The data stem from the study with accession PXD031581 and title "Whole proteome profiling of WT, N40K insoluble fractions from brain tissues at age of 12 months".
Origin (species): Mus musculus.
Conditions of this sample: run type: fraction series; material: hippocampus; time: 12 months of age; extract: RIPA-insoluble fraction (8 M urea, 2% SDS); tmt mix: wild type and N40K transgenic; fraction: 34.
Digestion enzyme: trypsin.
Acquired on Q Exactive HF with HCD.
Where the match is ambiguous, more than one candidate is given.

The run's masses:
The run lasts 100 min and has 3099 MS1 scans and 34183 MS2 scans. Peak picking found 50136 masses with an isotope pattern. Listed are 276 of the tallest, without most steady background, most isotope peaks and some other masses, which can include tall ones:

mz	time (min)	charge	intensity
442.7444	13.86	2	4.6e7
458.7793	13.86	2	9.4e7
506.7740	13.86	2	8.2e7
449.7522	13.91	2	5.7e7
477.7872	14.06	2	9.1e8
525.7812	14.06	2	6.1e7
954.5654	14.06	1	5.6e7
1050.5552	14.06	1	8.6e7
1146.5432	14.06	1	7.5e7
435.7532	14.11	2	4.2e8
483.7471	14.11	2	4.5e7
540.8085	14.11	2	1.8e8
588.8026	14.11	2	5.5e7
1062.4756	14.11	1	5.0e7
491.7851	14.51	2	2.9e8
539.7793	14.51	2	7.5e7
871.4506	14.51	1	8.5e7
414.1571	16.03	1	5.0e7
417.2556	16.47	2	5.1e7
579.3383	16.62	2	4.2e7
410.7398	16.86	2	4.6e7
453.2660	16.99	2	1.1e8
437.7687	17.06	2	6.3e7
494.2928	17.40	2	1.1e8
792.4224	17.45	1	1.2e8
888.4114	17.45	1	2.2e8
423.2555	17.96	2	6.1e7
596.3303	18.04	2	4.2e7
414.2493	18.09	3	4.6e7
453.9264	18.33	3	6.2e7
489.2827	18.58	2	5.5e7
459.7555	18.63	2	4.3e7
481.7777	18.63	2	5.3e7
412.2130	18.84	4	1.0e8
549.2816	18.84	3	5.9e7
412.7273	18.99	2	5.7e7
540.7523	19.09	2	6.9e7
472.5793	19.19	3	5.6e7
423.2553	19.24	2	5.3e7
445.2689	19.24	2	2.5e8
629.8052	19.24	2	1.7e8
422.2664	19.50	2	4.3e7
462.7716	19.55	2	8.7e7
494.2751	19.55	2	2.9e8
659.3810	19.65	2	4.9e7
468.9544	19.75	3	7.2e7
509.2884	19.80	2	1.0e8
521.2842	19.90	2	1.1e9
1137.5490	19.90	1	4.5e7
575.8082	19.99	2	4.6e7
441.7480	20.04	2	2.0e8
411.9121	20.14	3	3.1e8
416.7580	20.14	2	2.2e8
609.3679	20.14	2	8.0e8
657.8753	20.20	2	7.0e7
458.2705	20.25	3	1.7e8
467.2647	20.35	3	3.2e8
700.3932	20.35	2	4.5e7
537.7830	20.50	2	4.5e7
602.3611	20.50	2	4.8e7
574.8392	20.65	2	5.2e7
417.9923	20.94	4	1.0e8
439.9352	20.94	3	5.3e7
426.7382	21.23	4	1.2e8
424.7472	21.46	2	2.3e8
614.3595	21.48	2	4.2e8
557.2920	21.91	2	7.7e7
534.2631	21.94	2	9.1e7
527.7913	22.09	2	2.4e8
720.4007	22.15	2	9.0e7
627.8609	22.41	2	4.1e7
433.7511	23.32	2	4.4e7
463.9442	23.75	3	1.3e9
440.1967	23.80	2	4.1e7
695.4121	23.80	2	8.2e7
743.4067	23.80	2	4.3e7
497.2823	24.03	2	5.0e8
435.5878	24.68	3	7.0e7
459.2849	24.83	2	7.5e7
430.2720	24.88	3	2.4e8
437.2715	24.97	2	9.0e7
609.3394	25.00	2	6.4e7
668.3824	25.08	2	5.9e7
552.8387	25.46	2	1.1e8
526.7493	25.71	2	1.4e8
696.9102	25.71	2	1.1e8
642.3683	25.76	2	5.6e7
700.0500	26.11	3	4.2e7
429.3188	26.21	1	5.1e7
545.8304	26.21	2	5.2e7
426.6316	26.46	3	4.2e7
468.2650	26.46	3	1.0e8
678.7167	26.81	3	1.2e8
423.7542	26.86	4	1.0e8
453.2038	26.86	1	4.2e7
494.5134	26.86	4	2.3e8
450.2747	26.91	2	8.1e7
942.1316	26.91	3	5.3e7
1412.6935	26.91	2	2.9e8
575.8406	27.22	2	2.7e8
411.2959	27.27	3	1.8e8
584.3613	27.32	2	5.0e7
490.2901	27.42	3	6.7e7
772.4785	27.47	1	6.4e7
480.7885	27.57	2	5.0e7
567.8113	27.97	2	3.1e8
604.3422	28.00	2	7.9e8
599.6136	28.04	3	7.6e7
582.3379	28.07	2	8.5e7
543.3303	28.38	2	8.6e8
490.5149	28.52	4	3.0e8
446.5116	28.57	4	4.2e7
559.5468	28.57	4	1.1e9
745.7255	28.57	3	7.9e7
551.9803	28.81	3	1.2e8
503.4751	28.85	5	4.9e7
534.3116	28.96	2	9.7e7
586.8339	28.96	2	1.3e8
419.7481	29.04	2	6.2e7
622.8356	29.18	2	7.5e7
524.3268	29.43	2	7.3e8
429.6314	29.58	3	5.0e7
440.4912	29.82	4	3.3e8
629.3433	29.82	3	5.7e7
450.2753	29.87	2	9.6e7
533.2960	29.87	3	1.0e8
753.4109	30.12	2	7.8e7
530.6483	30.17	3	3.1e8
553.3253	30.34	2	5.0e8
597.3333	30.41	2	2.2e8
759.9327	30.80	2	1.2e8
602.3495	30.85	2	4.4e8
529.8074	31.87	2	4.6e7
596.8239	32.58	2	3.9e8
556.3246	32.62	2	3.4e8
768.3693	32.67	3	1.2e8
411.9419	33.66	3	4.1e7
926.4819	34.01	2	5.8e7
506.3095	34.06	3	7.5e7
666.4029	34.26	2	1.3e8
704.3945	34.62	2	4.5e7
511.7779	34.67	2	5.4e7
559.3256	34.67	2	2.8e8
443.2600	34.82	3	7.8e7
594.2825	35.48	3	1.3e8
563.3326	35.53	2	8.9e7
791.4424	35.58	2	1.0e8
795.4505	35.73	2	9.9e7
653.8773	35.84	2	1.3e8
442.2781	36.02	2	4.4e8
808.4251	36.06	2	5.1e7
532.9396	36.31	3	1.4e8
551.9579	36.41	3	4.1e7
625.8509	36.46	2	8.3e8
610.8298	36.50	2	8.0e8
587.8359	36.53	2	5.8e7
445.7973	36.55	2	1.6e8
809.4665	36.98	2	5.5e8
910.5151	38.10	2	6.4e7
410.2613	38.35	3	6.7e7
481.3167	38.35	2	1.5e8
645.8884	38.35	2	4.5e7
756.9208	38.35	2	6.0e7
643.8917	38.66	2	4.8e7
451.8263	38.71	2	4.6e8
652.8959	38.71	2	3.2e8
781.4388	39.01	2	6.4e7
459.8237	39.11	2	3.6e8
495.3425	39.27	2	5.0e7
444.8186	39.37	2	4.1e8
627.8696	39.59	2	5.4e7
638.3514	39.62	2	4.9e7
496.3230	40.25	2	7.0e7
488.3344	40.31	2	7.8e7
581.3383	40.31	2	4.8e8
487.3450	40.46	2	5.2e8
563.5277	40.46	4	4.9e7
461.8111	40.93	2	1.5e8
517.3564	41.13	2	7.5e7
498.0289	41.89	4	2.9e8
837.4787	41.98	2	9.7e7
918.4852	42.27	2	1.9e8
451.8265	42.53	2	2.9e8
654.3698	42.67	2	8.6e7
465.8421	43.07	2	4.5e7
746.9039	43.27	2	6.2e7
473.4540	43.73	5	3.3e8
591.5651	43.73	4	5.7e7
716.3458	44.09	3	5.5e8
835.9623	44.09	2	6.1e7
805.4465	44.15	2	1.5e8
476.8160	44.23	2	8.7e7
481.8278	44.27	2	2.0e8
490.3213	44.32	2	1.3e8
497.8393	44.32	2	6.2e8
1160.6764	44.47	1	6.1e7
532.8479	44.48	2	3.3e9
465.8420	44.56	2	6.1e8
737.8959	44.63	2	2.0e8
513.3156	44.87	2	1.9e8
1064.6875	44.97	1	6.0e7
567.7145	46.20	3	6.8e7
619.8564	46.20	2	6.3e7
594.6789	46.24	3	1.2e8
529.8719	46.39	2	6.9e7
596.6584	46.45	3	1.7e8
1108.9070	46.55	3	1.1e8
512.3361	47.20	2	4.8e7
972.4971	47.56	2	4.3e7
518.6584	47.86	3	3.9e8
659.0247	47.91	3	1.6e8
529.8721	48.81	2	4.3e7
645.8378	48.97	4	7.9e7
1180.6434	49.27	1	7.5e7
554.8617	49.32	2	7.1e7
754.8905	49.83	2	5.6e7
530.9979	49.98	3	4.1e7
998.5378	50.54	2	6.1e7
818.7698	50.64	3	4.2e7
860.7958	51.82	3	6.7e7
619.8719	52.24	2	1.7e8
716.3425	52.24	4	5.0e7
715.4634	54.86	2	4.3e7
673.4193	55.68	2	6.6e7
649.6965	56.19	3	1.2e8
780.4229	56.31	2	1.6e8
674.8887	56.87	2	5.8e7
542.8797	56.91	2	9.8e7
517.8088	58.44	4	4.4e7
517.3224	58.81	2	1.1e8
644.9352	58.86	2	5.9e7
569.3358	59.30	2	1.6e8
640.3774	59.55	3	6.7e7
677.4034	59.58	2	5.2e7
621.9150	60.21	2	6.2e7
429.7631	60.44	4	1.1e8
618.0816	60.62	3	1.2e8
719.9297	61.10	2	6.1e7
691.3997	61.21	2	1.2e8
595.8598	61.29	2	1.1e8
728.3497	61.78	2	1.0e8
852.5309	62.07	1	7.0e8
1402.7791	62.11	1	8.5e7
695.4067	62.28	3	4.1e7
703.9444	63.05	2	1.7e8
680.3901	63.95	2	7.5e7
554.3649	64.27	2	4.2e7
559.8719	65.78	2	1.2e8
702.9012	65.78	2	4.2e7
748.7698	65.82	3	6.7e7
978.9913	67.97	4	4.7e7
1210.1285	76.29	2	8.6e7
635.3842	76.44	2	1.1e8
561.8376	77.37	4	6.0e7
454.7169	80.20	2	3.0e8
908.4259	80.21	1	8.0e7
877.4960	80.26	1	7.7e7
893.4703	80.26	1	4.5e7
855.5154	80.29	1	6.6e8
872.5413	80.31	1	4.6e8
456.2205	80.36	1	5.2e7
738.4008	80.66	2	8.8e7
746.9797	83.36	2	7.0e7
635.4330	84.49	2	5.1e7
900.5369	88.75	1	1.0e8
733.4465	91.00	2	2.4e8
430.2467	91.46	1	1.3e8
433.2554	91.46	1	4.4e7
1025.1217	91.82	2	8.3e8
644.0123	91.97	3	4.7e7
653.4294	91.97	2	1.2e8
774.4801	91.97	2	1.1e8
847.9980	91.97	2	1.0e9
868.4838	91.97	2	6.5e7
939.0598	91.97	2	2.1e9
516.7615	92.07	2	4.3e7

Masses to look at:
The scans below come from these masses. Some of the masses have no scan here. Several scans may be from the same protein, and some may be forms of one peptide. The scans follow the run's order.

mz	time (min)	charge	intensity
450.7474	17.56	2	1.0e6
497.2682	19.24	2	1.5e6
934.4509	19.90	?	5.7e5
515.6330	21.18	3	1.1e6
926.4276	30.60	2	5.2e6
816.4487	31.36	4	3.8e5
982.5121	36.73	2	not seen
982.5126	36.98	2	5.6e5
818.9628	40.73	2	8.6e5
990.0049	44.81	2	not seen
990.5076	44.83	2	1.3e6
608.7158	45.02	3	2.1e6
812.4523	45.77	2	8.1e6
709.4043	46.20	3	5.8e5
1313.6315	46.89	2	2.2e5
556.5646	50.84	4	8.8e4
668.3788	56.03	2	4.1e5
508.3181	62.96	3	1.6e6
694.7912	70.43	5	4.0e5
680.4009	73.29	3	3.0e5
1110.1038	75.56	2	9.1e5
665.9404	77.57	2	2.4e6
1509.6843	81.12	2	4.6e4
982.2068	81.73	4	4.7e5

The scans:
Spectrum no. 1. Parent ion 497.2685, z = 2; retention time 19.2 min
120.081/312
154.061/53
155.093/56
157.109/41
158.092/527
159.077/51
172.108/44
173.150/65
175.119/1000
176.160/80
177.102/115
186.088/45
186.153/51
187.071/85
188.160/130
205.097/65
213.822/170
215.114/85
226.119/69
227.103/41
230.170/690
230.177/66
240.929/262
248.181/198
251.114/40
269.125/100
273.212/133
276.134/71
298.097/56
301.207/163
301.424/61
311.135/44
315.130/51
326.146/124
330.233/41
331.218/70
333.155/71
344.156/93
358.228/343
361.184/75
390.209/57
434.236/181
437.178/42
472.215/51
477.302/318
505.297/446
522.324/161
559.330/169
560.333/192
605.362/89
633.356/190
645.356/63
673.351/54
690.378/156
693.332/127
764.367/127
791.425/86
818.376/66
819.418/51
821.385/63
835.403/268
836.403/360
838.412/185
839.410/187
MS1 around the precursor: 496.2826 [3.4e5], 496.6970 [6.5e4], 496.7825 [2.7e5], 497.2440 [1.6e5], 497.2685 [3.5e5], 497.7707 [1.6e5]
Call: (tmt)-AGFQGER
P(correct): 98%
Source protein: Multiple epidermal growth factor-like domains protein 6 (Megf6, Q80V70)
Annotated peaks:
- 175.119: y1
- 361.184: y3
- 693.332: y6
- 301.207: b1
- 358.228: b2
- 505.297: b3
- 633.356: b4
- 690.378: b5
- 819.418: b6
- 157.109: y1-H2O
- 158.092: y1-NH3
- 344.156: y3-NH3
- 472.215: y4-NH3
- 673.351: b5-NH3
- 273.212: a1
- 330.233: a2
- 477.302: a3
- 605.362: a4
- 791.425: a6
- 159.077: int. GE-CO
- 177.102: int. GF-CO
- 186.088: int. QG
- 187.071: int. GE
- 205.097: int. GF
- 276.134: int. FQ
- 315.130: int. QGE
- 333.155: int. GFQ
- 120.081: immonium F
- 230.170: whole tag

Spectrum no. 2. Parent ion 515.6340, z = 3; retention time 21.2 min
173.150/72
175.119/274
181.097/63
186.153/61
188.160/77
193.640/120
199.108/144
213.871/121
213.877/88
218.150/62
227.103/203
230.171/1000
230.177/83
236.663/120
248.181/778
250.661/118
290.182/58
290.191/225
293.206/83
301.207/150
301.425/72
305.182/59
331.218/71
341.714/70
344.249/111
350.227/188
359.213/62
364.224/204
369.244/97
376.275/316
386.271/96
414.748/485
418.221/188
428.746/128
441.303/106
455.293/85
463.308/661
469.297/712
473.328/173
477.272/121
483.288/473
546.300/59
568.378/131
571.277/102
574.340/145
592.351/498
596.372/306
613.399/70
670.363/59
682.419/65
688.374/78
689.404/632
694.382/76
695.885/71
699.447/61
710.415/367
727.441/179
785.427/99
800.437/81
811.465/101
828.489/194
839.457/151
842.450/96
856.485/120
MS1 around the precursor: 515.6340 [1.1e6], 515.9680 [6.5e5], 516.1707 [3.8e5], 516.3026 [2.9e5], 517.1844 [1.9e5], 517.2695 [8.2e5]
Call: (tmt)-RNLNEPESK(tmt)
P(correct): 99%
Source protein: Serine/threonine-protein kinase MARK2 (Mark2, Q05512)
Annotated peaks:
- 376.275: y1
- 463.308: y2
- 592.351: y3
- 689.404: y4
- 386.271: b1
- 193.640: b1 2+
- 250.661: b2 2+
- 613.399: b3
- 727.441: b4
- 364.224: b4 2+
- 856.485: b5
- 428.746: b5 2+
- 477.272: b6 2+
- 574.340: y3-H2O
- 800.437: y5-H2O
- 483.288: b2-NH3
- 596.372: b3-NH3
- 710.415: b4-NH3
- 839.457: b5-NH3
- 699.447: a4
- 828.489: a5
- 230.171: whole tag

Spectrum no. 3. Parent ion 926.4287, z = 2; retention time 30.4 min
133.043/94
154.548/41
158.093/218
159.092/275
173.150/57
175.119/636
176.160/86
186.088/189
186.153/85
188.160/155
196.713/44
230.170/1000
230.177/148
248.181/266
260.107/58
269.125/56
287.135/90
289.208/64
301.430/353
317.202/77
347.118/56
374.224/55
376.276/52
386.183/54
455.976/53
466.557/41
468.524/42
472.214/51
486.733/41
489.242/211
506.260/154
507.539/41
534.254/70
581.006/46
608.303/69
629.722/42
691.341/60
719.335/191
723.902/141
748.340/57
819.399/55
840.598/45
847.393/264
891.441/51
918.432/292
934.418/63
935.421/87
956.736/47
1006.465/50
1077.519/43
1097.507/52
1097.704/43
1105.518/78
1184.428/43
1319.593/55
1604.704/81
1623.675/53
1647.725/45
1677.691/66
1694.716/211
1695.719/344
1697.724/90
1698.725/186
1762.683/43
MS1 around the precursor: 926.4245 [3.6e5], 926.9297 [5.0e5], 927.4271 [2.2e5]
Call: (tmt)-SGC(cam)GQQAWC(cam)VGQER
P(correct): 99%
Source protein: Multiple epidermal growth factor-like domains protein 6 (Megf6, Q80V70)
Annotated peaks:
- 175.119: y1
- 489.242: y4
- 748.340: y6
- 934.418: y7
- 317.202: b1
- 374.224: b2
- 534.254: b3
- 719.335: b5
- 847.393: b6
- 918.432: b7
- 158.093: y1-NH3
- 287.135: y2-NH3
- 472.214: y4-NH3
- 289.208: a1
- 506.260: a3
- 691.341: a5
- 819.399: a6
- 386.183: int. QAW
- 133.043: immonium C(cam)
- 159.092: immonium W
- 230.170: whole tag

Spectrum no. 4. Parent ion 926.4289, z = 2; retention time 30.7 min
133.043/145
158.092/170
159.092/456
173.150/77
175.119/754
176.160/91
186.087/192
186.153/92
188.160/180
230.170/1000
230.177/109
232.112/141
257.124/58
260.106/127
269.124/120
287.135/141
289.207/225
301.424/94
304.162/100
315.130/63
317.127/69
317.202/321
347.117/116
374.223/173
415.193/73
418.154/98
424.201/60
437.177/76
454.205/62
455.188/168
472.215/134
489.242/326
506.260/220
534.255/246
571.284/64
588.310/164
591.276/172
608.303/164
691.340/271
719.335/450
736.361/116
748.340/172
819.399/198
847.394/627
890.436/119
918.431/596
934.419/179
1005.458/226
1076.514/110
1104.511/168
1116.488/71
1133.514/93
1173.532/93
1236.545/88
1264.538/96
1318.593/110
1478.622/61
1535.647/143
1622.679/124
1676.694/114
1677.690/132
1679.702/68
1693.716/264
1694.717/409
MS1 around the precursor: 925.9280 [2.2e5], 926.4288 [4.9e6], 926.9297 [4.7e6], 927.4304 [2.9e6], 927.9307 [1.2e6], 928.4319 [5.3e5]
Same precursor as scan 3 and at about the same time. The peaks in common include scan 3's b3, b5, b6, b7, y1, y4, y6 and y7.
Call: (tmt)-SGC(cam)GQQAWC(cam)VGQER
P(correct): 99%
Source protein: Multiple epidermal growth factor-like domains protein 6 (Megf6, Q80V70)
Annotated peaks:
- 175.119: y1
- 304.162: y2
- 489.242: y4
- 588.310: y5
- 748.340: y6
- 934.419: y7
- 1005.458: y8
- 1133.514: y9
- 1318.593: y11
- 1478.622: y12
- 1535.647: y13
- 317.202: b1
- 374.223: b2
- 534.255: b3
- 591.276: b4
- 719.335: b5
- 847.394: b6
- 918.431: b7
- 1104.511: b8
- 1264.538: b9
- 158.092: y1-NH3
- 287.135: y2-NH3
- 415.193: y3-NH3
- 472.215: y4-NH3
- 571.284: y5-NH3
- 1116.488: y9-NH3
- 289.207: a1
- 506.260: a3
- 691.340: a5
- 819.399: a6
- 890.436: a7
- 1076.514: a8
- 1236.545: a9
- 186.087: int. GQ
- 232.112: int. C(cam)V-CO
- 257.124: int. QQ
- 260.106: int. C(cam)V
- 315.130: int. GQE
- 317.127: int. C(cam)VG
- 347.117: int. WC(cam)
- 418.154: int. AWC(cam)
- 133.043: immonium C(cam)
- 159.092: immonium W
- 230.170: whole tag

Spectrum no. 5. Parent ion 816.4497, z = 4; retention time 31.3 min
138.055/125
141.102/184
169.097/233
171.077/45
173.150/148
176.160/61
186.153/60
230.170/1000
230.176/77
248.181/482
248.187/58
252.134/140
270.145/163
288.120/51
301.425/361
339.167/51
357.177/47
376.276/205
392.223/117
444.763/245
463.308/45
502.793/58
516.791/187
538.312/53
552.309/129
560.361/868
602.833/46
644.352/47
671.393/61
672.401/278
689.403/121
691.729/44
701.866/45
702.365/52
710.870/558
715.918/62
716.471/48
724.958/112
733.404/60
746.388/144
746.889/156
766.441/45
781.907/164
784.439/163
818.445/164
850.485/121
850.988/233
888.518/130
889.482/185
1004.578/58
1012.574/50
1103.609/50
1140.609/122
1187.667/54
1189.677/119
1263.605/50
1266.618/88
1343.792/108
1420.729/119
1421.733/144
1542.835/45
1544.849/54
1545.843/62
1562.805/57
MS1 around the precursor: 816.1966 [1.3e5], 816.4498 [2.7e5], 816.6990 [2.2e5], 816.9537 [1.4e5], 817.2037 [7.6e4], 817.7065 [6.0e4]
Call: (tmt)-K(tmt)EGDGSATTDAAPATSPK(tmt)AEEPSK(tmt) at M+1
P(correct): 99%
Source protein: Neuromodulin (Gap43, P06837)
Annotated peaks:
- 376.276: y1
- 463.308: y2
- 560.361: y3
- 689.403: y4
- 818.445: y5
- 889.482: y6
- 1343.792: y8
- 672.401: y8 2+
- 715.918: y9 2+
- 766.441: y10 2+
- 850.485: y12 2+
- 716.471: b2
- 888.518: b4
- 444.763: b4 2+
- 516.791: b6 2+
- 1103.609: b7
- 552.309: b7 2+
- 602.833: b8 2+
- 1420.729: b10
- 710.870: b10 2+
- 746.388: b11 2+
- 1562.805: b12
- 781.907: b12 2+
- 671.393: y4-H2O
- 644.352: b9-H2O 2+
- 701.866: b10-H2O 2+
- 141.102: int. AP-CO
- 169.097: int. AP
- 252.134: int. PAT-H2O
- 270.145: int. PAT
- 288.120: int. TDA
- 357.177: int. PATS
- 784.439: int. PK(tmt)AEE
- 230.170: whole tag
- 702.365: b10-H2O 2+ isotope
- 746.889: b11 2+ isotope
- 850.988: y12 2+ isotope
- 1421.733: b10 isotope

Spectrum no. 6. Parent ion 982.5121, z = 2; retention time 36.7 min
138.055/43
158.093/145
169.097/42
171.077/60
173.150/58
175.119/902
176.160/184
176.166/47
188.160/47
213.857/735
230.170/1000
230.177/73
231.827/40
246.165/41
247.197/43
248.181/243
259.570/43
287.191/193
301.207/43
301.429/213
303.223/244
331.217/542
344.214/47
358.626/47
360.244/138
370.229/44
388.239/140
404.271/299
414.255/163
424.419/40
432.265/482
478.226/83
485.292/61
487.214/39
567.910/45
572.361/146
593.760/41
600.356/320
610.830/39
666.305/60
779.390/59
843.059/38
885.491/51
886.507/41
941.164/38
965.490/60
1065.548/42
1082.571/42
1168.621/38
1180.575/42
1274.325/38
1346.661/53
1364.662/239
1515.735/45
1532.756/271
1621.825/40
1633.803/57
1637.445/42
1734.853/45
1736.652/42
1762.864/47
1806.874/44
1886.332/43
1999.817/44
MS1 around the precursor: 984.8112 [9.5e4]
Call: (tmt)-TTPAPSTNSVLSTSTN(deam)R
P(correct): 99%
Source protein: Serine/threonine-protein kinase MARK2 (Mark2, Q05512)
Annotated peaks:
- 175.119: y1
- 478.226: y4
- 666.305: y6
- 779.390: y7
- 965.490: y9
- 1180.575: y11
- 1364.662: y13
- 1532.756: y15
- 1633.803: y16
- 331.217: b1
- 432.265: b2
- 600.356: b4
- 885.491: b7
- 158.093: y1-NH3
- 1346.661: y13-H2O
- 1515.735: y15-NH3
- 414.255: b2-H2O
- 303.223: a1
- 404.271: a2
- 572.361: a4
- 169.097: int. PA
- 487.214: int. PSTNS
- 230.170: whole tag

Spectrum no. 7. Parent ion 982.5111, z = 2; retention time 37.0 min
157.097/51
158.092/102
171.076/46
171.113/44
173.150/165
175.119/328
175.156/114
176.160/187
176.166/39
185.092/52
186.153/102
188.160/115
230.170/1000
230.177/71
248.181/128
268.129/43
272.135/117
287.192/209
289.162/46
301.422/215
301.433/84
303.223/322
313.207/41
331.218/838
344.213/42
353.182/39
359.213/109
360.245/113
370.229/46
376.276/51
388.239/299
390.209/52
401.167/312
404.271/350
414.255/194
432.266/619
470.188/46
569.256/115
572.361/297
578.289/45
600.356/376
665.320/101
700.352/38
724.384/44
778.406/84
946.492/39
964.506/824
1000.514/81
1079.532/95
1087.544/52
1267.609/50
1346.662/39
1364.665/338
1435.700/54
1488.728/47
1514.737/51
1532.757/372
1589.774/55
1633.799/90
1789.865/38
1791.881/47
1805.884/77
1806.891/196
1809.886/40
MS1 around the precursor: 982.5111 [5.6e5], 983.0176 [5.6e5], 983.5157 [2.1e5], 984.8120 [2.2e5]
Same precursor as scan 6 and at about the same time. A modification may sit on another residue here, which would move the fragments between the two sites. Shared peaks include that scan's b1, b2, b4, y1, y13, y15 and y16.
Call: (tmt)-TTPAPSTN(deam)SVLSTSTNR
P(correct): 99%
Source protein: Serine/threonine-protein kinase MARK2 (Mark2, Q05512)
Annotated peaks:
- 175.119: y1
- 289.162: y2
- 390.209: y3
- 578.289: y5
- 665.320: y6
- 778.406: y7
- 964.506: y9
- 1079.532: y10
- 1267.609: y12
- 1364.665: y13
- 1435.700: y14
- 1532.757: y15
- 1633.799: y16
- 331.218: b1
- 432.266: b2
- 600.356: b4
- 1000.514: b8
- 1087.544: b9
- 158.092: y1-NH3
- 272.135: y2-NH3
- 946.492: y9-H2O
- 1346.662: y13-H2O
- 1514.737: y15-H2O
- 414.255: b2-H2O
- 303.223: a1
- 404.271: a2
- 572.361: a4
- 157.097: int. PS-CO
- 185.092: int. PS
- 353.182: int. PAPS
- 401.167: int. PSTN(deam)
- 569.256: int. PAPSTN(deam)
- 230.170: whole tag

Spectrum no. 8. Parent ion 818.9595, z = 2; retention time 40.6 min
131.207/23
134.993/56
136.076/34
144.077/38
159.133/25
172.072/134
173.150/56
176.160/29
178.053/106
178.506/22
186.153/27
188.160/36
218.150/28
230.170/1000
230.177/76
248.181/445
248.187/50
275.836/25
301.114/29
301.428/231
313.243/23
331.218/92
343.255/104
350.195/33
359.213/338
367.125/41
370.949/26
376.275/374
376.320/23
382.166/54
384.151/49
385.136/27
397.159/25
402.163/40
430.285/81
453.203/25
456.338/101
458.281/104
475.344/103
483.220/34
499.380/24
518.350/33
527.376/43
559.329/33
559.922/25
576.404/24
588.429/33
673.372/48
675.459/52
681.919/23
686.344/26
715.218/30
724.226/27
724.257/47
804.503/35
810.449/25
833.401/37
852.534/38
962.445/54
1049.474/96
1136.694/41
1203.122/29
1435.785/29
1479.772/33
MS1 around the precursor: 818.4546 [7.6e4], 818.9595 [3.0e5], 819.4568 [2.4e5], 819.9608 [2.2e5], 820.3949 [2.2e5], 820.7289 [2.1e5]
Call: (tmt)-EVTNC(cam)ESLVK(tmt)
P(correct): 90%
Source protein: Histone-lysine N-methyltransferase SETDB1 (Setdb1, O88974)
Annotated peaks:
- 376.275: y1
- 475.344: y2
- 588.429: y3
- 675.459: y4
- 804.503: y5
- 359.213: b1
- 458.281: b2
- 559.329: b3
- 673.372: b4
- 833.401: b5
- 962.445: b6
- 1049.474: b7
- 331.218: a1
- 430.285: a2
- 230.170: whole tag

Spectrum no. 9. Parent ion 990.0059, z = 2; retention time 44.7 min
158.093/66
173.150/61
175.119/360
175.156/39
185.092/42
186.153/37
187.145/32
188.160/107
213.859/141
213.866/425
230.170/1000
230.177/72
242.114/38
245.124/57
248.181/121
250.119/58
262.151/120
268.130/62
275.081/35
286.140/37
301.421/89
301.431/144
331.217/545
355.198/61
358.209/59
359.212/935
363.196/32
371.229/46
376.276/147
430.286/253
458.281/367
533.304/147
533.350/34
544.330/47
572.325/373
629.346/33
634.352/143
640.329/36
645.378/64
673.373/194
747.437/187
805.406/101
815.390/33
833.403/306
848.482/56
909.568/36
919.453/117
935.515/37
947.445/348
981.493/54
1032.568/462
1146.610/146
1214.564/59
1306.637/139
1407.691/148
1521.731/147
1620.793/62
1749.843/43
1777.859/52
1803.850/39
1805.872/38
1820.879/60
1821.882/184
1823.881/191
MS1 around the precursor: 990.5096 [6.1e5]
Call: (tmt)-EVNTC(cam)NPSTITGTLSR
P(correct): 99%
Source protein: Adhesion G protein-coupled receptor B2 (Adgrb2, Q8CGM1)
Annotated peaks:
- 175.119: y1
- 262.151: y2
- 533.304: y5
- 634.352: y6
- 747.437: y7
- 848.482: y8
- 935.515: y9
- 1032.568: y10
- 1146.610: y11
- 1306.637: y12
- 1407.691: y13
- 1521.731: y14
- 1620.793: y15
- 359.212: b1
- 458.281: b2
- 572.325: b3
- 673.373: b4
- 833.403: b5
- 947.445: b6
- 158.093: y1-NH3
- 245.124: y2-NH3
- 358.209: y3-NH3
- 815.390: b5-H2O
- 1214.564: b9-H2O
- 331.217: a1
- 430.286: a2
- 544.330: a3
- 645.378: a4
- 805.406: a5
- 919.453: a6
- 981.493: precursor-NH3 2+
- 185.092: int. PS
- 268.130: int. PST-H2O
- 275.081: int. C(cam)N
- 286.140: int. PST
- 230.170: whole tag

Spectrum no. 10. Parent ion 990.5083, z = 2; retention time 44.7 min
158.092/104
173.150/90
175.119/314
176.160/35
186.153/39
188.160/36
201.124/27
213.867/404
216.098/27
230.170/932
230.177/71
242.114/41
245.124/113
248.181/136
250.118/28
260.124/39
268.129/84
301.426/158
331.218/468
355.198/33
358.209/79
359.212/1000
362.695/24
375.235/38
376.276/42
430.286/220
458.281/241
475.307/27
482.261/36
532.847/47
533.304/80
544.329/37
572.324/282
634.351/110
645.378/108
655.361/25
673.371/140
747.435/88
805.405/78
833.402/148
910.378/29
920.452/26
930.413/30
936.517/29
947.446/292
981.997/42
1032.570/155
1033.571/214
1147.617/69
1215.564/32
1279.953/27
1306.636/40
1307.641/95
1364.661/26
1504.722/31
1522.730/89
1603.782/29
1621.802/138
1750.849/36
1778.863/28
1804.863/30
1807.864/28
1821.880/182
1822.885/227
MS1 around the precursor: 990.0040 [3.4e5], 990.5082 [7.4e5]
Call: (tmt)-EVNTC(cam)NPSTITGTLSR at M+1
P(correct): 90%
Source protein: Adhesion G protein-coupled receptor B2 (Adgrb2, Q8CGM1)
Annotated peaks:
- 175.119: y1
- 375.235: y3
- 533.304: y5
- 634.351: y6
- 747.435: y7
- 1032.570: y10
- 1306.636: y12
- 359.212: b1
- 458.281: b2
- 572.324: b3
- 673.371: b4
- 833.402: b5
- 947.446: b6
- 158.092: y1-NH3
- 245.124: y2-NH3
- 358.209: y3-NH3
- 1603.782: y15-NH3
- 655.361: b4-H2O
- 930.413: b6-NH3
- 331.218: a1
- 430.286: a2
- 544.329: a3
- 645.378: a4
- 805.405: a5
- 201.124: int. LS
- 216.098: int. NT
- 242.114: int. TGT-H2O
- 260.124: int. TGT
- 230.170: whole tag
- 1033.571: y10 isotope
- 1307.641: y12 isotope

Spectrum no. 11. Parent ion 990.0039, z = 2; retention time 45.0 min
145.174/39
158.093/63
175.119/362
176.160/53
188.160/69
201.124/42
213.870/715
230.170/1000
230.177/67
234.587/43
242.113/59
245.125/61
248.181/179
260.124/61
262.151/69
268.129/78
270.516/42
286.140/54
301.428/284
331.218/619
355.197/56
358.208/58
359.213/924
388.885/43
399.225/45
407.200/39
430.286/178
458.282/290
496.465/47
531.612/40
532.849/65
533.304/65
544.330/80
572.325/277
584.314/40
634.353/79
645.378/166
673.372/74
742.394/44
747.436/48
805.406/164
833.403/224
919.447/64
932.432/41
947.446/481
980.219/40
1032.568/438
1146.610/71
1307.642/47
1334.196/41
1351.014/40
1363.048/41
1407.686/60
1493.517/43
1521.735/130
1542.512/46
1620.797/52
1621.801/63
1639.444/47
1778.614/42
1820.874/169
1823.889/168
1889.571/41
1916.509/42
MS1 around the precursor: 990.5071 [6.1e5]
Same precursor as scan 9 and at about the same time. Shared peaks include that scan's y5, y6, y7, y10, y11, y13, y14 and y15.
Call: (tmt)-EVNTC(cam)NPSTITGTLSR
P(correct): 90%
Source protein: Adhesion G protein-coupled receptor B2 (Adgrb2, Q8CGM1)
Annotated peaks:
- 175.119: y1
- 262.151: y2
- 533.304: y5
- 634.353: y6
- 747.436: y7
- 1032.568: y10
- 1146.610: y11
- 1407.686: y13
- 1521.735: y14
- 1620.797: y15
- 359.213: b1
- 458.282: b2
- 572.325: b3
- 673.372: b4
- 833.403: b5
- 947.446: b6
- 158.093: y1-NH3
- 245.125: y2-NH3
- 358.208: y3-NH3
- 331.218: a1
- 430.286: a2
- 544.330: a3
- 645.378: a4
- 805.406: a5
- 919.447: a6
- 201.124: int. LS
- 242.113: int. TGT-H2O
- 260.124: int. TGT
- 268.129: int. PST-H2O
- 286.140: int. PST
- 399.225: int. PSTI
- 230.170: whole tag
- 1621.801: y15 isotope

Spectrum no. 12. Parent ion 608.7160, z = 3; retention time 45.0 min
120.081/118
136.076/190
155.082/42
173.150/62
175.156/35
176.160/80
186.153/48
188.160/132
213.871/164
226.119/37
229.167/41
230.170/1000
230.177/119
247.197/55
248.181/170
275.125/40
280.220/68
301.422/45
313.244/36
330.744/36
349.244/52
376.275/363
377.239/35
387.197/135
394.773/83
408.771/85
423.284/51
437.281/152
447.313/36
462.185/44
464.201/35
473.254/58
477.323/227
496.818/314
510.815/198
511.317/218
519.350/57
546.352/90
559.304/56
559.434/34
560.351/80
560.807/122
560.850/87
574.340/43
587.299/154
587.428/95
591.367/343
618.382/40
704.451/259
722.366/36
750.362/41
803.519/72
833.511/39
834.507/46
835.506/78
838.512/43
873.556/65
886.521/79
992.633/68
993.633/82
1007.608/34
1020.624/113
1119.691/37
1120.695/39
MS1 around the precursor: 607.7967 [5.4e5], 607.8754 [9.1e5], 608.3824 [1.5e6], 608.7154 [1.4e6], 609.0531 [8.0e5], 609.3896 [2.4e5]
Call: (tmt)-K(tmt)TQGFVLNTK(tmt) at M+1
P(correct): 90%
Annotated peaks:
- 376.275: y1
- 477.323: y2
- 591.367: y3
- 704.451: y4
- 803.519: y5
- 1007.608: y7
- 587.428: b1
- 408.771: b3 2+
- 873.556: b4
- 437.281: b4 2+
- 1020.624: b5
- 510.815: b5 2+
- 1119.691: b6
- 560.351: b6 2+
- 574.340: y3-NH3
- 559.434: a1
- 992.633: a5
- 120.081: immonium F
- 230.170: whole tag
- 511.317: b5 2+ isotope
- 560.850: b6 2+ isotope
- 993.633: a5 isotope
- 1120.695: b6 isotope

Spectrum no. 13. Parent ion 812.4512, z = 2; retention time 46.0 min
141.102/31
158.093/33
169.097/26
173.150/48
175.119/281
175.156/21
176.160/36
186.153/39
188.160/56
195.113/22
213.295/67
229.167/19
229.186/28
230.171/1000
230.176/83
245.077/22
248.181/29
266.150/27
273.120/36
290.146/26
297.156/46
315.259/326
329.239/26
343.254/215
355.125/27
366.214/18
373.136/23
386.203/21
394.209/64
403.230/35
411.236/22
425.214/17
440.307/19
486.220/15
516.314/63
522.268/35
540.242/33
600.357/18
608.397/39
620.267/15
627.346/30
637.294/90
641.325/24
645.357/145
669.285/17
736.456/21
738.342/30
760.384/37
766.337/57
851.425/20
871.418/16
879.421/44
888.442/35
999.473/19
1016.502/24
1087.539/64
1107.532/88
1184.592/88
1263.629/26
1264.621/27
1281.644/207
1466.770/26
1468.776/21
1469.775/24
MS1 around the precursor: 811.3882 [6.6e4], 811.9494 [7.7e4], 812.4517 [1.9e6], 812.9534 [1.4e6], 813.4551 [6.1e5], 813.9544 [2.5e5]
Call: (tmt)-LPPAQQDEIIDR
P(correct): 99%
Source protein: Uncharacterized protein C1orf198 homolog (Q8C3W1)
Annotated peaks:
- 175.119: y1
- 290.146: y2
- 403.230: y3
- 516.314: y4
- 645.357: y5
- 760.384: y6
- 888.442: y7
- 1016.502: y8
- 1087.539: y9
- 1184.592: y10
- 1281.644: y11
- 641.325: y11 2+
- 343.254: b1
- 440.307: b2
- 608.397: b4
- 736.456: b5
- 158.093: y1-NH3
- 273.120: y2-NH3
- 386.203: y3-NH3
- 627.346: y5-H2O
- 871.418: y7-NH3
- 999.473: y8-NH3
- 1263.629: y11-H2O
- 1264.621: y11-NH3
- 315.259: a1
- 141.102: int. PA-CO
- 169.097: int. PA
- 195.113: int. PP
- 245.077: int. DE
- 266.150: int. PPA
- 297.156: int. PAQ
- 355.125: int. QDE-H2O
- 373.136: int. QDE
- 394.209: int. PPAQ
- 425.214: int. PAQQ
- 486.220: int. QDEI
- 522.268: int. PPAQQ
- 540.242: int. PAQQD
- 637.294: int. PPAQQD
- 669.285: int. PAQQDE
- 230.171: whole tag

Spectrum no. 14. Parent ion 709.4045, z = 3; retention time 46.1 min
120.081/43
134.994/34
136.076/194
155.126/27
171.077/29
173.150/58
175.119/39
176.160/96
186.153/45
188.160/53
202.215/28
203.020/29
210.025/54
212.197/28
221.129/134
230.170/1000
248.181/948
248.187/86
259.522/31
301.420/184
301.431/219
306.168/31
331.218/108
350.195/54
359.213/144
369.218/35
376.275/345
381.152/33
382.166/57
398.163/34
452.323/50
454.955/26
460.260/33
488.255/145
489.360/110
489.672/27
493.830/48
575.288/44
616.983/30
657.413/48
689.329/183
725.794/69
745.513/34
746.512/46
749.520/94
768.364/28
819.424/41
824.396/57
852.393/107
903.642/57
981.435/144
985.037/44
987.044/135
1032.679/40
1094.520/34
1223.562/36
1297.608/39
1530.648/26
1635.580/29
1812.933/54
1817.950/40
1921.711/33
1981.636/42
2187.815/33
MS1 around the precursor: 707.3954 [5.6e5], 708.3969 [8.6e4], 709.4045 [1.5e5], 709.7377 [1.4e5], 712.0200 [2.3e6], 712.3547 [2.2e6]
Call: (tmt)-EESNYELEGK(tmt)IK(tmt)
P(correct): 99%
Source protein: Keratin, type I cytoskeletal 10 (KRT10, P13645, Homo sapiens) (or a close relative), a common contaminant
Annotated peaks:
- 376.275: y1
- 489.360: y2
- 903.642: y4
- 452.323: y4 2+
- 1032.679: y5
- 359.213: b1
- 488.255: b2
- 575.288: b3
- 689.329: b4
- 852.393: b5
- 981.435: b6
- 1094.520: b7
- 1223.562: b8
- 819.424: b10 2+
- 331.218: a1
- 460.260: a2
- 824.396: a5
- 657.413: int. LEGK(tmt)
- 136.076: immonium Y
- 230.170: whole tag

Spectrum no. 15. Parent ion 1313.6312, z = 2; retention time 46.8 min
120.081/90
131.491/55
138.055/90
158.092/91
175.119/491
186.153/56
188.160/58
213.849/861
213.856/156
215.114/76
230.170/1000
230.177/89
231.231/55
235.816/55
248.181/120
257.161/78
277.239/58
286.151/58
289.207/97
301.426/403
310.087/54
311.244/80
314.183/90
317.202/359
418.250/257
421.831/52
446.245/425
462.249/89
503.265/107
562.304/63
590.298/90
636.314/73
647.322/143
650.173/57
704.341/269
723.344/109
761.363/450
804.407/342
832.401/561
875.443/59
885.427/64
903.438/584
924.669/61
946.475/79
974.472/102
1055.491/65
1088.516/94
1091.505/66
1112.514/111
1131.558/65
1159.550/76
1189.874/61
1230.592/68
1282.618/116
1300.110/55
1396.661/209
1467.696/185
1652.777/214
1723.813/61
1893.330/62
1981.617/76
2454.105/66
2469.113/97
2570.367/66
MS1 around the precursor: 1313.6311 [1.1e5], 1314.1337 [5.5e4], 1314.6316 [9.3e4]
Call: (tmt)-SEGSGGGAAAGGAAGGGLGGGFASSSMGVR
P(correct): 99%
Source protein: BMP-2-inducible protein kinase (Bmp2k, Q91Z96)
Annotated peaks:
- 175.119: y1
- 462.249: y4
- 636.314: y6
- 723.344: y7
- 1055.491: y11
- 1112.514: y12
- 1282.618: y14
- 1396.661: y16
- 1467.696: y17
- 1652.777: y20
- 1723.813: y21
- 317.202: b1
- 446.245: b2
- 503.265: b3
- 590.298: b4
- 647.322: b5
- 704.341: b6
- 761.363: b7
- 832.401: b8
- 903.438: b9
- 974.472: b10
- 1088.516: b12
- 1159.550: b13
- 1230.592: b14
- 158.092: y1-NH3
- 257.161: y2-NH3
- 314.183: y3-NH3
- 885.427: b9-H2O
- 289.207: a1
- 418.250: a2
- 562.304: a4
- 804.407: a8
- 875.443: a9
- 946.475: a10
- 1131.558: a13
- 120.081: immonium F
- 230.170: whole tag

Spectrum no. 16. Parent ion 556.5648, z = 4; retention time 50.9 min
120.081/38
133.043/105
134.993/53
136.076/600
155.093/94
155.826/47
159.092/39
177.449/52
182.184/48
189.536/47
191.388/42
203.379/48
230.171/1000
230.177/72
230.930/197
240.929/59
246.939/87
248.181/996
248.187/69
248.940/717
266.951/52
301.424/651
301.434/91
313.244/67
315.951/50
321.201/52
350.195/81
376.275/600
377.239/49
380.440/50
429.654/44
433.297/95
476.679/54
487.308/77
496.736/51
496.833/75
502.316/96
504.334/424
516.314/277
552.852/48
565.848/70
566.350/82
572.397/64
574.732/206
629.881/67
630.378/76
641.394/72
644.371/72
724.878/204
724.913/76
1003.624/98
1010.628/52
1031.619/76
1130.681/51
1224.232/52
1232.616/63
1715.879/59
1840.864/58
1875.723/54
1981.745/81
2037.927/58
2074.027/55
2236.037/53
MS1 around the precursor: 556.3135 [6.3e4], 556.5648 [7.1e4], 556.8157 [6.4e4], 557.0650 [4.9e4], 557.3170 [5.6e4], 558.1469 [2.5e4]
Call: (tmt)-FRQIVSAVQYC(cam)HQK(tmt) at M+1
P(correct): 99%
Source protein: Serine/threonine-protein kinase MARK2 (Mark2, Q05512) (or a close relative)
Annotated peaks:
- 376.275: y1
- 504.334: y2
- 641.394: y3
- 321.201: y3 2+
- 724.878: y10 2+
- 377.239: b1
- 1031.619: b7
- 516.314: b7 2+
- 1130.681: b8
- 565.848: b8 2+
- 629.881: b9 2+
- 487.308: y2-NH3
- 644.371: b3-NH3
- 1003.624: a7
- 120.081: immonium F
- 133.043: immonium C(cam)
- 136.076: immonium Y
- 230.171: whole tag
- 566.350: b8 2+ isotope
- 630.378: b9 2+ isotope

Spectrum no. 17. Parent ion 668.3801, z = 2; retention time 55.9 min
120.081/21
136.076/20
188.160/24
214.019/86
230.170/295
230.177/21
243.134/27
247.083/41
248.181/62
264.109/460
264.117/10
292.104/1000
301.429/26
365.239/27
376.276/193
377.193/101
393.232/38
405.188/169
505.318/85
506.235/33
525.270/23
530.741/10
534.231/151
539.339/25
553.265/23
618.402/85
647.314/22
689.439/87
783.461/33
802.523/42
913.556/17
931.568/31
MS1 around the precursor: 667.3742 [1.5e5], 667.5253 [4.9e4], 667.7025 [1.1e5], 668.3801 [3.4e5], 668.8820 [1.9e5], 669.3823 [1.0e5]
Call: (tmt)-ENSSALEK(tmt)
P(correct): 80%
Source protein: RIKEN cDNA 1700029H14 gene (1700029H14Rik, E9PY36), if the peptide is right
Annotated peaks:
- 376.276: y1
- 505.318: y2
- 618.402: y3
- 689.439: y4
- 647.314: b4
- 230.170: whole tag

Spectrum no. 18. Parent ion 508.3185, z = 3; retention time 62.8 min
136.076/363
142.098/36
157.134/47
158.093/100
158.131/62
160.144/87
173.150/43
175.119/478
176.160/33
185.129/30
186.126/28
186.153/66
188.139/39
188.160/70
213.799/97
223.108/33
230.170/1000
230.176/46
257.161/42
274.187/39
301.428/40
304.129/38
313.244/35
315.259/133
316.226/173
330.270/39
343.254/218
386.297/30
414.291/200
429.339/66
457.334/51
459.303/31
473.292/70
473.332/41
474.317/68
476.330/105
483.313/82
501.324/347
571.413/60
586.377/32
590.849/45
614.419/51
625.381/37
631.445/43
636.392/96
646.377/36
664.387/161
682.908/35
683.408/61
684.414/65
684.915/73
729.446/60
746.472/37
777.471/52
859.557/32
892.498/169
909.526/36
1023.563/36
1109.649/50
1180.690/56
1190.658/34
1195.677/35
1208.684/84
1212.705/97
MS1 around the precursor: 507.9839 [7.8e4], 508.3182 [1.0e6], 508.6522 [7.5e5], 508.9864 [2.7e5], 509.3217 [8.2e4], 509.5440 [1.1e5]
Call: (tmt)-LASYLDK(tmt)VR
P(correct): 99%
Source protein: Keratin, type I cytoskeletal 10 (KRT10, P13645, Homo sapiens) (or a close relative), a common contaminant
Annotated peaks:
- 175.119: y1
- 274.187: y2
- 631.445: y3
- 316.226: y3 2+
- 746.472: y4
- 859.557: y5
- 1109.649: y7
- 1180.690: y8
- 590.849: y8 2+
- 343.254: b1
- 414.291: b2
- 501.324: b3
- 664.387: b4
- 777.471: b5
- 892.498: b6
- 625.381: b7 2+
- 158.093: y1-NH3
- 257.161: y2-NH3
- 614.419: y3-NH3
- 729.446: y4-NH3
- 483.313: b3-H2O
- 646.377: b4-H2O
- 315.259: a1
- 386.297: a2
- 473.332: a3
- 636.392: a4
- 429.339: int. K(tmt)V-CO
- 457.334: int. K(tmt)V
- 473.292: int. DK(tmt)
- 586.377: int. LDK(tmt)
- 136.076: immonium Y
- 230.170: whole tag

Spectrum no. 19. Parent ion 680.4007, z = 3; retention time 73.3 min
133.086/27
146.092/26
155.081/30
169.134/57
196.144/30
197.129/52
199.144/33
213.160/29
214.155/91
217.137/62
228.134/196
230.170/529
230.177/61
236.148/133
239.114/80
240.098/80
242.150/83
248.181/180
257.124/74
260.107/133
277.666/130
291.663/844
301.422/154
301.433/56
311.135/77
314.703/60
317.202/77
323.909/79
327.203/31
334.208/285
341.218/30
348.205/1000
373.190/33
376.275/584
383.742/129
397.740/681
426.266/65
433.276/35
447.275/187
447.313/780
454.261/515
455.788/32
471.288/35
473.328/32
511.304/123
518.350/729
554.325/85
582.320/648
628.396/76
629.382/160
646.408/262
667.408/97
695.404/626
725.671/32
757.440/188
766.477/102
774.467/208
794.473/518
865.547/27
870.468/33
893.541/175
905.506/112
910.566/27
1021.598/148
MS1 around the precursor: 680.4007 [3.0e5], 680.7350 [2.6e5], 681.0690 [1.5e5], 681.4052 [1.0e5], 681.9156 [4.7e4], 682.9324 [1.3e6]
Call: (tmt)-SHQLVVQLMQQAAK(tmt)
P(correct): 99%
Source protein: Membrane-associated guanylate kinase, WW and PDZ domain-containing protein 1 (Magi1, Q6RHR9)
Annotated peaks:
- 376.275: y1
- 447.313: y2
- 518.350: y3
- 646.408: y4
- 774.467: y5
- 905.506: y6
- 317.202: b1
- 454.261: b2
- 582.320: b3
- 291.663: b3 2+
- 695.404: b4
- 348.205: b4 2+
- 794.473: b5
- 397.740: b5 2+
- 893.541: b6
- 447.275: b6 2+
- 1021.598: b7
- 511.304: b7 2+
- 628.396: y4-H2O
- 629.382: y4-NH3
- 757.440: y5-NH3
- 426.266: a2
- 554.325: a3
- 667.408: a4
- 766.477: a5
- 865.547: a6
- 199.144: int. VV
- 213.160: int. LV
- 214.155: int. QL-CO
- 228.134: int. VQ
- 242.150: int. QL
- 257.124: int. QQ
- 260.107: int. MQ
- 327.203: int. VVQ
- 341.218: int. QLV
- 373.190: int. QLM
- 230.170: whole tag

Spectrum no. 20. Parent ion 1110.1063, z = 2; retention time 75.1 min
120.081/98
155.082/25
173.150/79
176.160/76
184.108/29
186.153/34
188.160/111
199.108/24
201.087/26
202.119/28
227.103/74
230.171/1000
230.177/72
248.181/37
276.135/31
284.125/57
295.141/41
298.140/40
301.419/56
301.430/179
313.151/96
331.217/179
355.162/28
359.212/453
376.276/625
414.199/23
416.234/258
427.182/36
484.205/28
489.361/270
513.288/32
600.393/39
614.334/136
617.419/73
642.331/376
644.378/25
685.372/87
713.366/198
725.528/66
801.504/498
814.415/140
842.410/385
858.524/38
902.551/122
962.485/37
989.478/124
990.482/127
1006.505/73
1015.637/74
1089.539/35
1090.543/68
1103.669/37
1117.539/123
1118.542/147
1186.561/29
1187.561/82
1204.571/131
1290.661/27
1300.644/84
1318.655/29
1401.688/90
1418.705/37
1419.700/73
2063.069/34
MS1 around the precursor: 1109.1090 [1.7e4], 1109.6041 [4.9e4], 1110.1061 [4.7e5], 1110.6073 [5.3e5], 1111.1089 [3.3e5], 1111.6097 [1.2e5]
Call: (tmt)-EGPEAEFQSLTPSQIK(tmt)
P(correct): 99%
Source protein: Uncharacterized protein C1orf198 homolog (Q8C3W1)
Annotated peaks:
- 376.276: y1
- 489.361: y2
- 617.419: y3
- 801.504: y5
- 902.551: y6
- 1015.637: y7
- 359.212: b1
- 416.234: b2
- 513.288: b3
- 642.331: b4
- 713.366: b5
- 842.410: b6
- 989.478: b7
- 1117.539: b8
- 1204.571: b9
- 1418.705: b11
- 600.393: y3-NH3
- 1186.561: b9-H2O
- 331.217: a1
- 614.334: a4
- 685.372: a5
- 814.415: a6
- 1089.539: a8
- 155.082: int. GP
- 199.108: int. TP
- 201.087: int. EA
- 227.103: int. PE
- 276.135: int. FQ
- 284.125: int. GPE
- 295.141: int. PSQ-H2O
- 298.140: int. PEA
- 313.151: int. PSQ
- 355.162: int. GPEA
- 414.199: int. TPSQ
- 427.182: int. PEAE
- 120.081: immonium F
- 230.171: whole tag
- 990.482: b7 isotope
- 1118.542: b8 isotope

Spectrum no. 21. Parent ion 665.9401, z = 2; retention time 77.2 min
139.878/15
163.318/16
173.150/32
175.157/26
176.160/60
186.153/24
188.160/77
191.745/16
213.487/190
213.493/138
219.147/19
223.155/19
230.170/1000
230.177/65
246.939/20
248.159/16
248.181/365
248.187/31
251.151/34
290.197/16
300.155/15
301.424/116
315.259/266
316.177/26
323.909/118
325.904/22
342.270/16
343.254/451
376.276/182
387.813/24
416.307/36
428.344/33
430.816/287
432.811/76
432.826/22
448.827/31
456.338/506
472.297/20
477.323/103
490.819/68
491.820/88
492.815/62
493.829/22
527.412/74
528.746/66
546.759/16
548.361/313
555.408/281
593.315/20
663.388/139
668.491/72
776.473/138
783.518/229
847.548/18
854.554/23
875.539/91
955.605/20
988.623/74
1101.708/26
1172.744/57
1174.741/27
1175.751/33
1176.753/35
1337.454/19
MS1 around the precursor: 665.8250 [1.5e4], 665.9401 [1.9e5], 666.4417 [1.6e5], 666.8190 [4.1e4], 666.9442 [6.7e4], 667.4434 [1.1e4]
Call: (tmt)-LLVLDATK(tmt)
P(correct): 99%
Source protein: 3-phosphoinositide-dependent protein kinase 1 (Pdpk1, Q9Z2A0)
Annotated peaks:
- 376.276: y1
- 477.323: y2
- 548.361: y3
- 663.388: y4
- 776.473: y5
- 875.539: y6
- 988.623: y7
- 343.254: b1
- 456.338: b2
- 555.408: b3
- 668.491: b4
- 783.518: b5
- 854.554: b6
- 955.605: b7
- 315.259: a1
- 428.344: a2
- 527.412: a3
- 300.155: int. LDA
- 230.170: whole tag

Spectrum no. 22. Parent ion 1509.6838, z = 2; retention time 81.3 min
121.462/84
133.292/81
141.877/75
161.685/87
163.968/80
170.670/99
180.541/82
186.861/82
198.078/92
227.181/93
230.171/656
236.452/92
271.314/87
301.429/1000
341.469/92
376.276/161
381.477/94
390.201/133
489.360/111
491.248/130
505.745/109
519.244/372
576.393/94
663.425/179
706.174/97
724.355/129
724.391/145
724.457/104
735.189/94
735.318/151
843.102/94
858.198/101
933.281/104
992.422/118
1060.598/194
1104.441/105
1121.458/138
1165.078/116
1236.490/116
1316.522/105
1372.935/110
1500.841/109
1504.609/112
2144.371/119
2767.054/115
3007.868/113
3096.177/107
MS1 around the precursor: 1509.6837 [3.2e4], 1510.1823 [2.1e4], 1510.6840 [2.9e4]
Call: (tmt)-C(cam)ESEEQEDGGGC(cam)YDIPNWSSLK(tmt)
P(correct): 99%
Source protein: Glycogen debranching enzyme (Agl, F8VPN4)
Annotated peaks:
- 376.276: y1
- 489.360: y2
- 576.393: y3
- 663.425: y4
- 1060.598: y7
- 390.201: b1
- 519.244: b2
- 735.318: b4
- 992.422: b6
- 1121.458: b7
- 1236.490: b8
- 1104.441: b7-NH3
- 491.248: a2
- 230.171: whole tag

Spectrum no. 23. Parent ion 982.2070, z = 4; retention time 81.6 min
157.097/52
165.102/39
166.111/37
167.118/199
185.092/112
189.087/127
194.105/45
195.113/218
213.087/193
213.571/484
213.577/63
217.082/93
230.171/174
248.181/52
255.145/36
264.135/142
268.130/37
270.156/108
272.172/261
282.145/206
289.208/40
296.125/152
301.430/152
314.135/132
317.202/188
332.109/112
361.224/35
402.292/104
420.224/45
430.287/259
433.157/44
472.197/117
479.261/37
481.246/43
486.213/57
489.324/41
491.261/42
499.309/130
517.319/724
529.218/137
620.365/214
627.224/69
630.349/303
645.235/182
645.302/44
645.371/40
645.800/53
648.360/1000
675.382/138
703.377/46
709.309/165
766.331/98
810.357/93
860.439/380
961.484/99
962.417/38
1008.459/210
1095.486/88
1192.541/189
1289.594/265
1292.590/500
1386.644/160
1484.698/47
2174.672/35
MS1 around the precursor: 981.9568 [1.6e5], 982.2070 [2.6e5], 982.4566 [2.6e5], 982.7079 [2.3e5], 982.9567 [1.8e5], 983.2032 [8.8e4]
Call: no reliable match

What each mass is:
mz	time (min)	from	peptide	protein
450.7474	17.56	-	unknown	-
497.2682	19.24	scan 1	(tmt)-AGFQGER	Megf6
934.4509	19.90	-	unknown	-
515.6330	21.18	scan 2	(tmt)-RNLNEPESK(tmt)	Mark2
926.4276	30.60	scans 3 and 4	(tmt)-SGC(cam)GQQAWC(cam)VGQER	Megf6
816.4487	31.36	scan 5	(tmt)-K(tmt)EGDGSATTDAAPATSPK(tmt)AEEPSK(tmt) at M+1	Gap43
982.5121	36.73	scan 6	(tmt)-TTPAPSTNSVLSTSTN(deam)R	Mark2
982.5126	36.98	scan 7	(tmt)-TTPAPSTN(deam)SVLSTSTNR	Mark2
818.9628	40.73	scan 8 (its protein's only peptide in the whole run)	(tmt)-EVTNC(cam)ESLVK(tmt)	Setdb1 (rests on one peptide)
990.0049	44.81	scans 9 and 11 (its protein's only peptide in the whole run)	(tmt)-EVNTC(cam)NPSTITGTLSR	Adgrb2 (rests on one peptide)
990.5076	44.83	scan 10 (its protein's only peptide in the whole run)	(tmt)-EVNTC(cam)NPSTITGTLSR at M+1	Adgrb2 (rests on one peptide)
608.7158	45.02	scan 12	(tmt)-K(tmt)TQGFVLNTK(tmt) at M+1	-
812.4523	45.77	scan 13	(tmt)-LPPAQQDEIIDR	Uncharacterized protein C1orf198 homolog (Q8C3W1)
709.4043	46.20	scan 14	(tmt)-EESNYELEGK(tmt)IK(tmt)	KRT10 of Homo sapiens (or a close relative), a contaminant
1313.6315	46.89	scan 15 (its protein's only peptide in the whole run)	(tmt)-SEGSGGGAAAGGAAGGGLGGGFASSSMGVR	Bmp2k (rests on one peptide)
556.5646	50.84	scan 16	(tmt)-FRQIVSAVQYC(cam)HQK(tmt) at M+1	Mark2 (or a close relative)
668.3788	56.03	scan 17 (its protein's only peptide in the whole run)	(tmt)-ENSSALEK(tmt) (uncertain)	RIKEN cDNA 1700029H14 gene (E9PY36), if the peptide is right (rests on one peptide)
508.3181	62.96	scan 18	(tmt)-LASYLDK(tmt)VR	KRT10 of Homo sapiens (or a close relative), a contaminant
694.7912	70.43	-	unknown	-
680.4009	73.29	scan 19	(tmt)-SHQLVVQLMQQAAK(tmt)	Magi1
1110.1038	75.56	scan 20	(tmt)-EGPEAEFQSLTPSQIK(tmt)	Uncharacterized protein C1orf198 homolog (Q8C3W1)
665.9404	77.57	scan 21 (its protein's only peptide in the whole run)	(tmt)-LLVLDATK(tmt)	Pdpk1 (rests on one peptide)
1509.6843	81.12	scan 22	(tmt)-C(cam)ESEEQEDGGGC(cam)YDIPNWSSLK(tmt)	Agl
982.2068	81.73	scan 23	unknown	-

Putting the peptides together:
- Scans 1, 3 and 4: 2 peptides of Multiple epidermal growth factor-like domains protein 6 (Megf6, Q80V70). These scans cover residues 71-84 and 677-683 of its 1572 residues.
- Scans 2, 6, 7 and 16: 3 peptides of Serine/threonine-protein kinase MARK2 (Mark2, Q05512). These scans cover residues 156-169, 463-479 and 642-650 of its 776 residues. 1 of the peptides could also come from a close relative.
- Scans 13 and 20: 2 peptides of Uncharacterized protein C1orf198 homolog (Q8C3W1). These scans cover residues 61-72 and 201-216 of its 322 residues.
- Scans 14 and 18: 2 peptides of Keratin, type I cytoskeletal 10 (KRT10, P13645, Homo sapiens), a common contaminant. These scans cover residues 157-165 and 168-179 of its 584 residues. 1 of the peptides could also come from a close relative.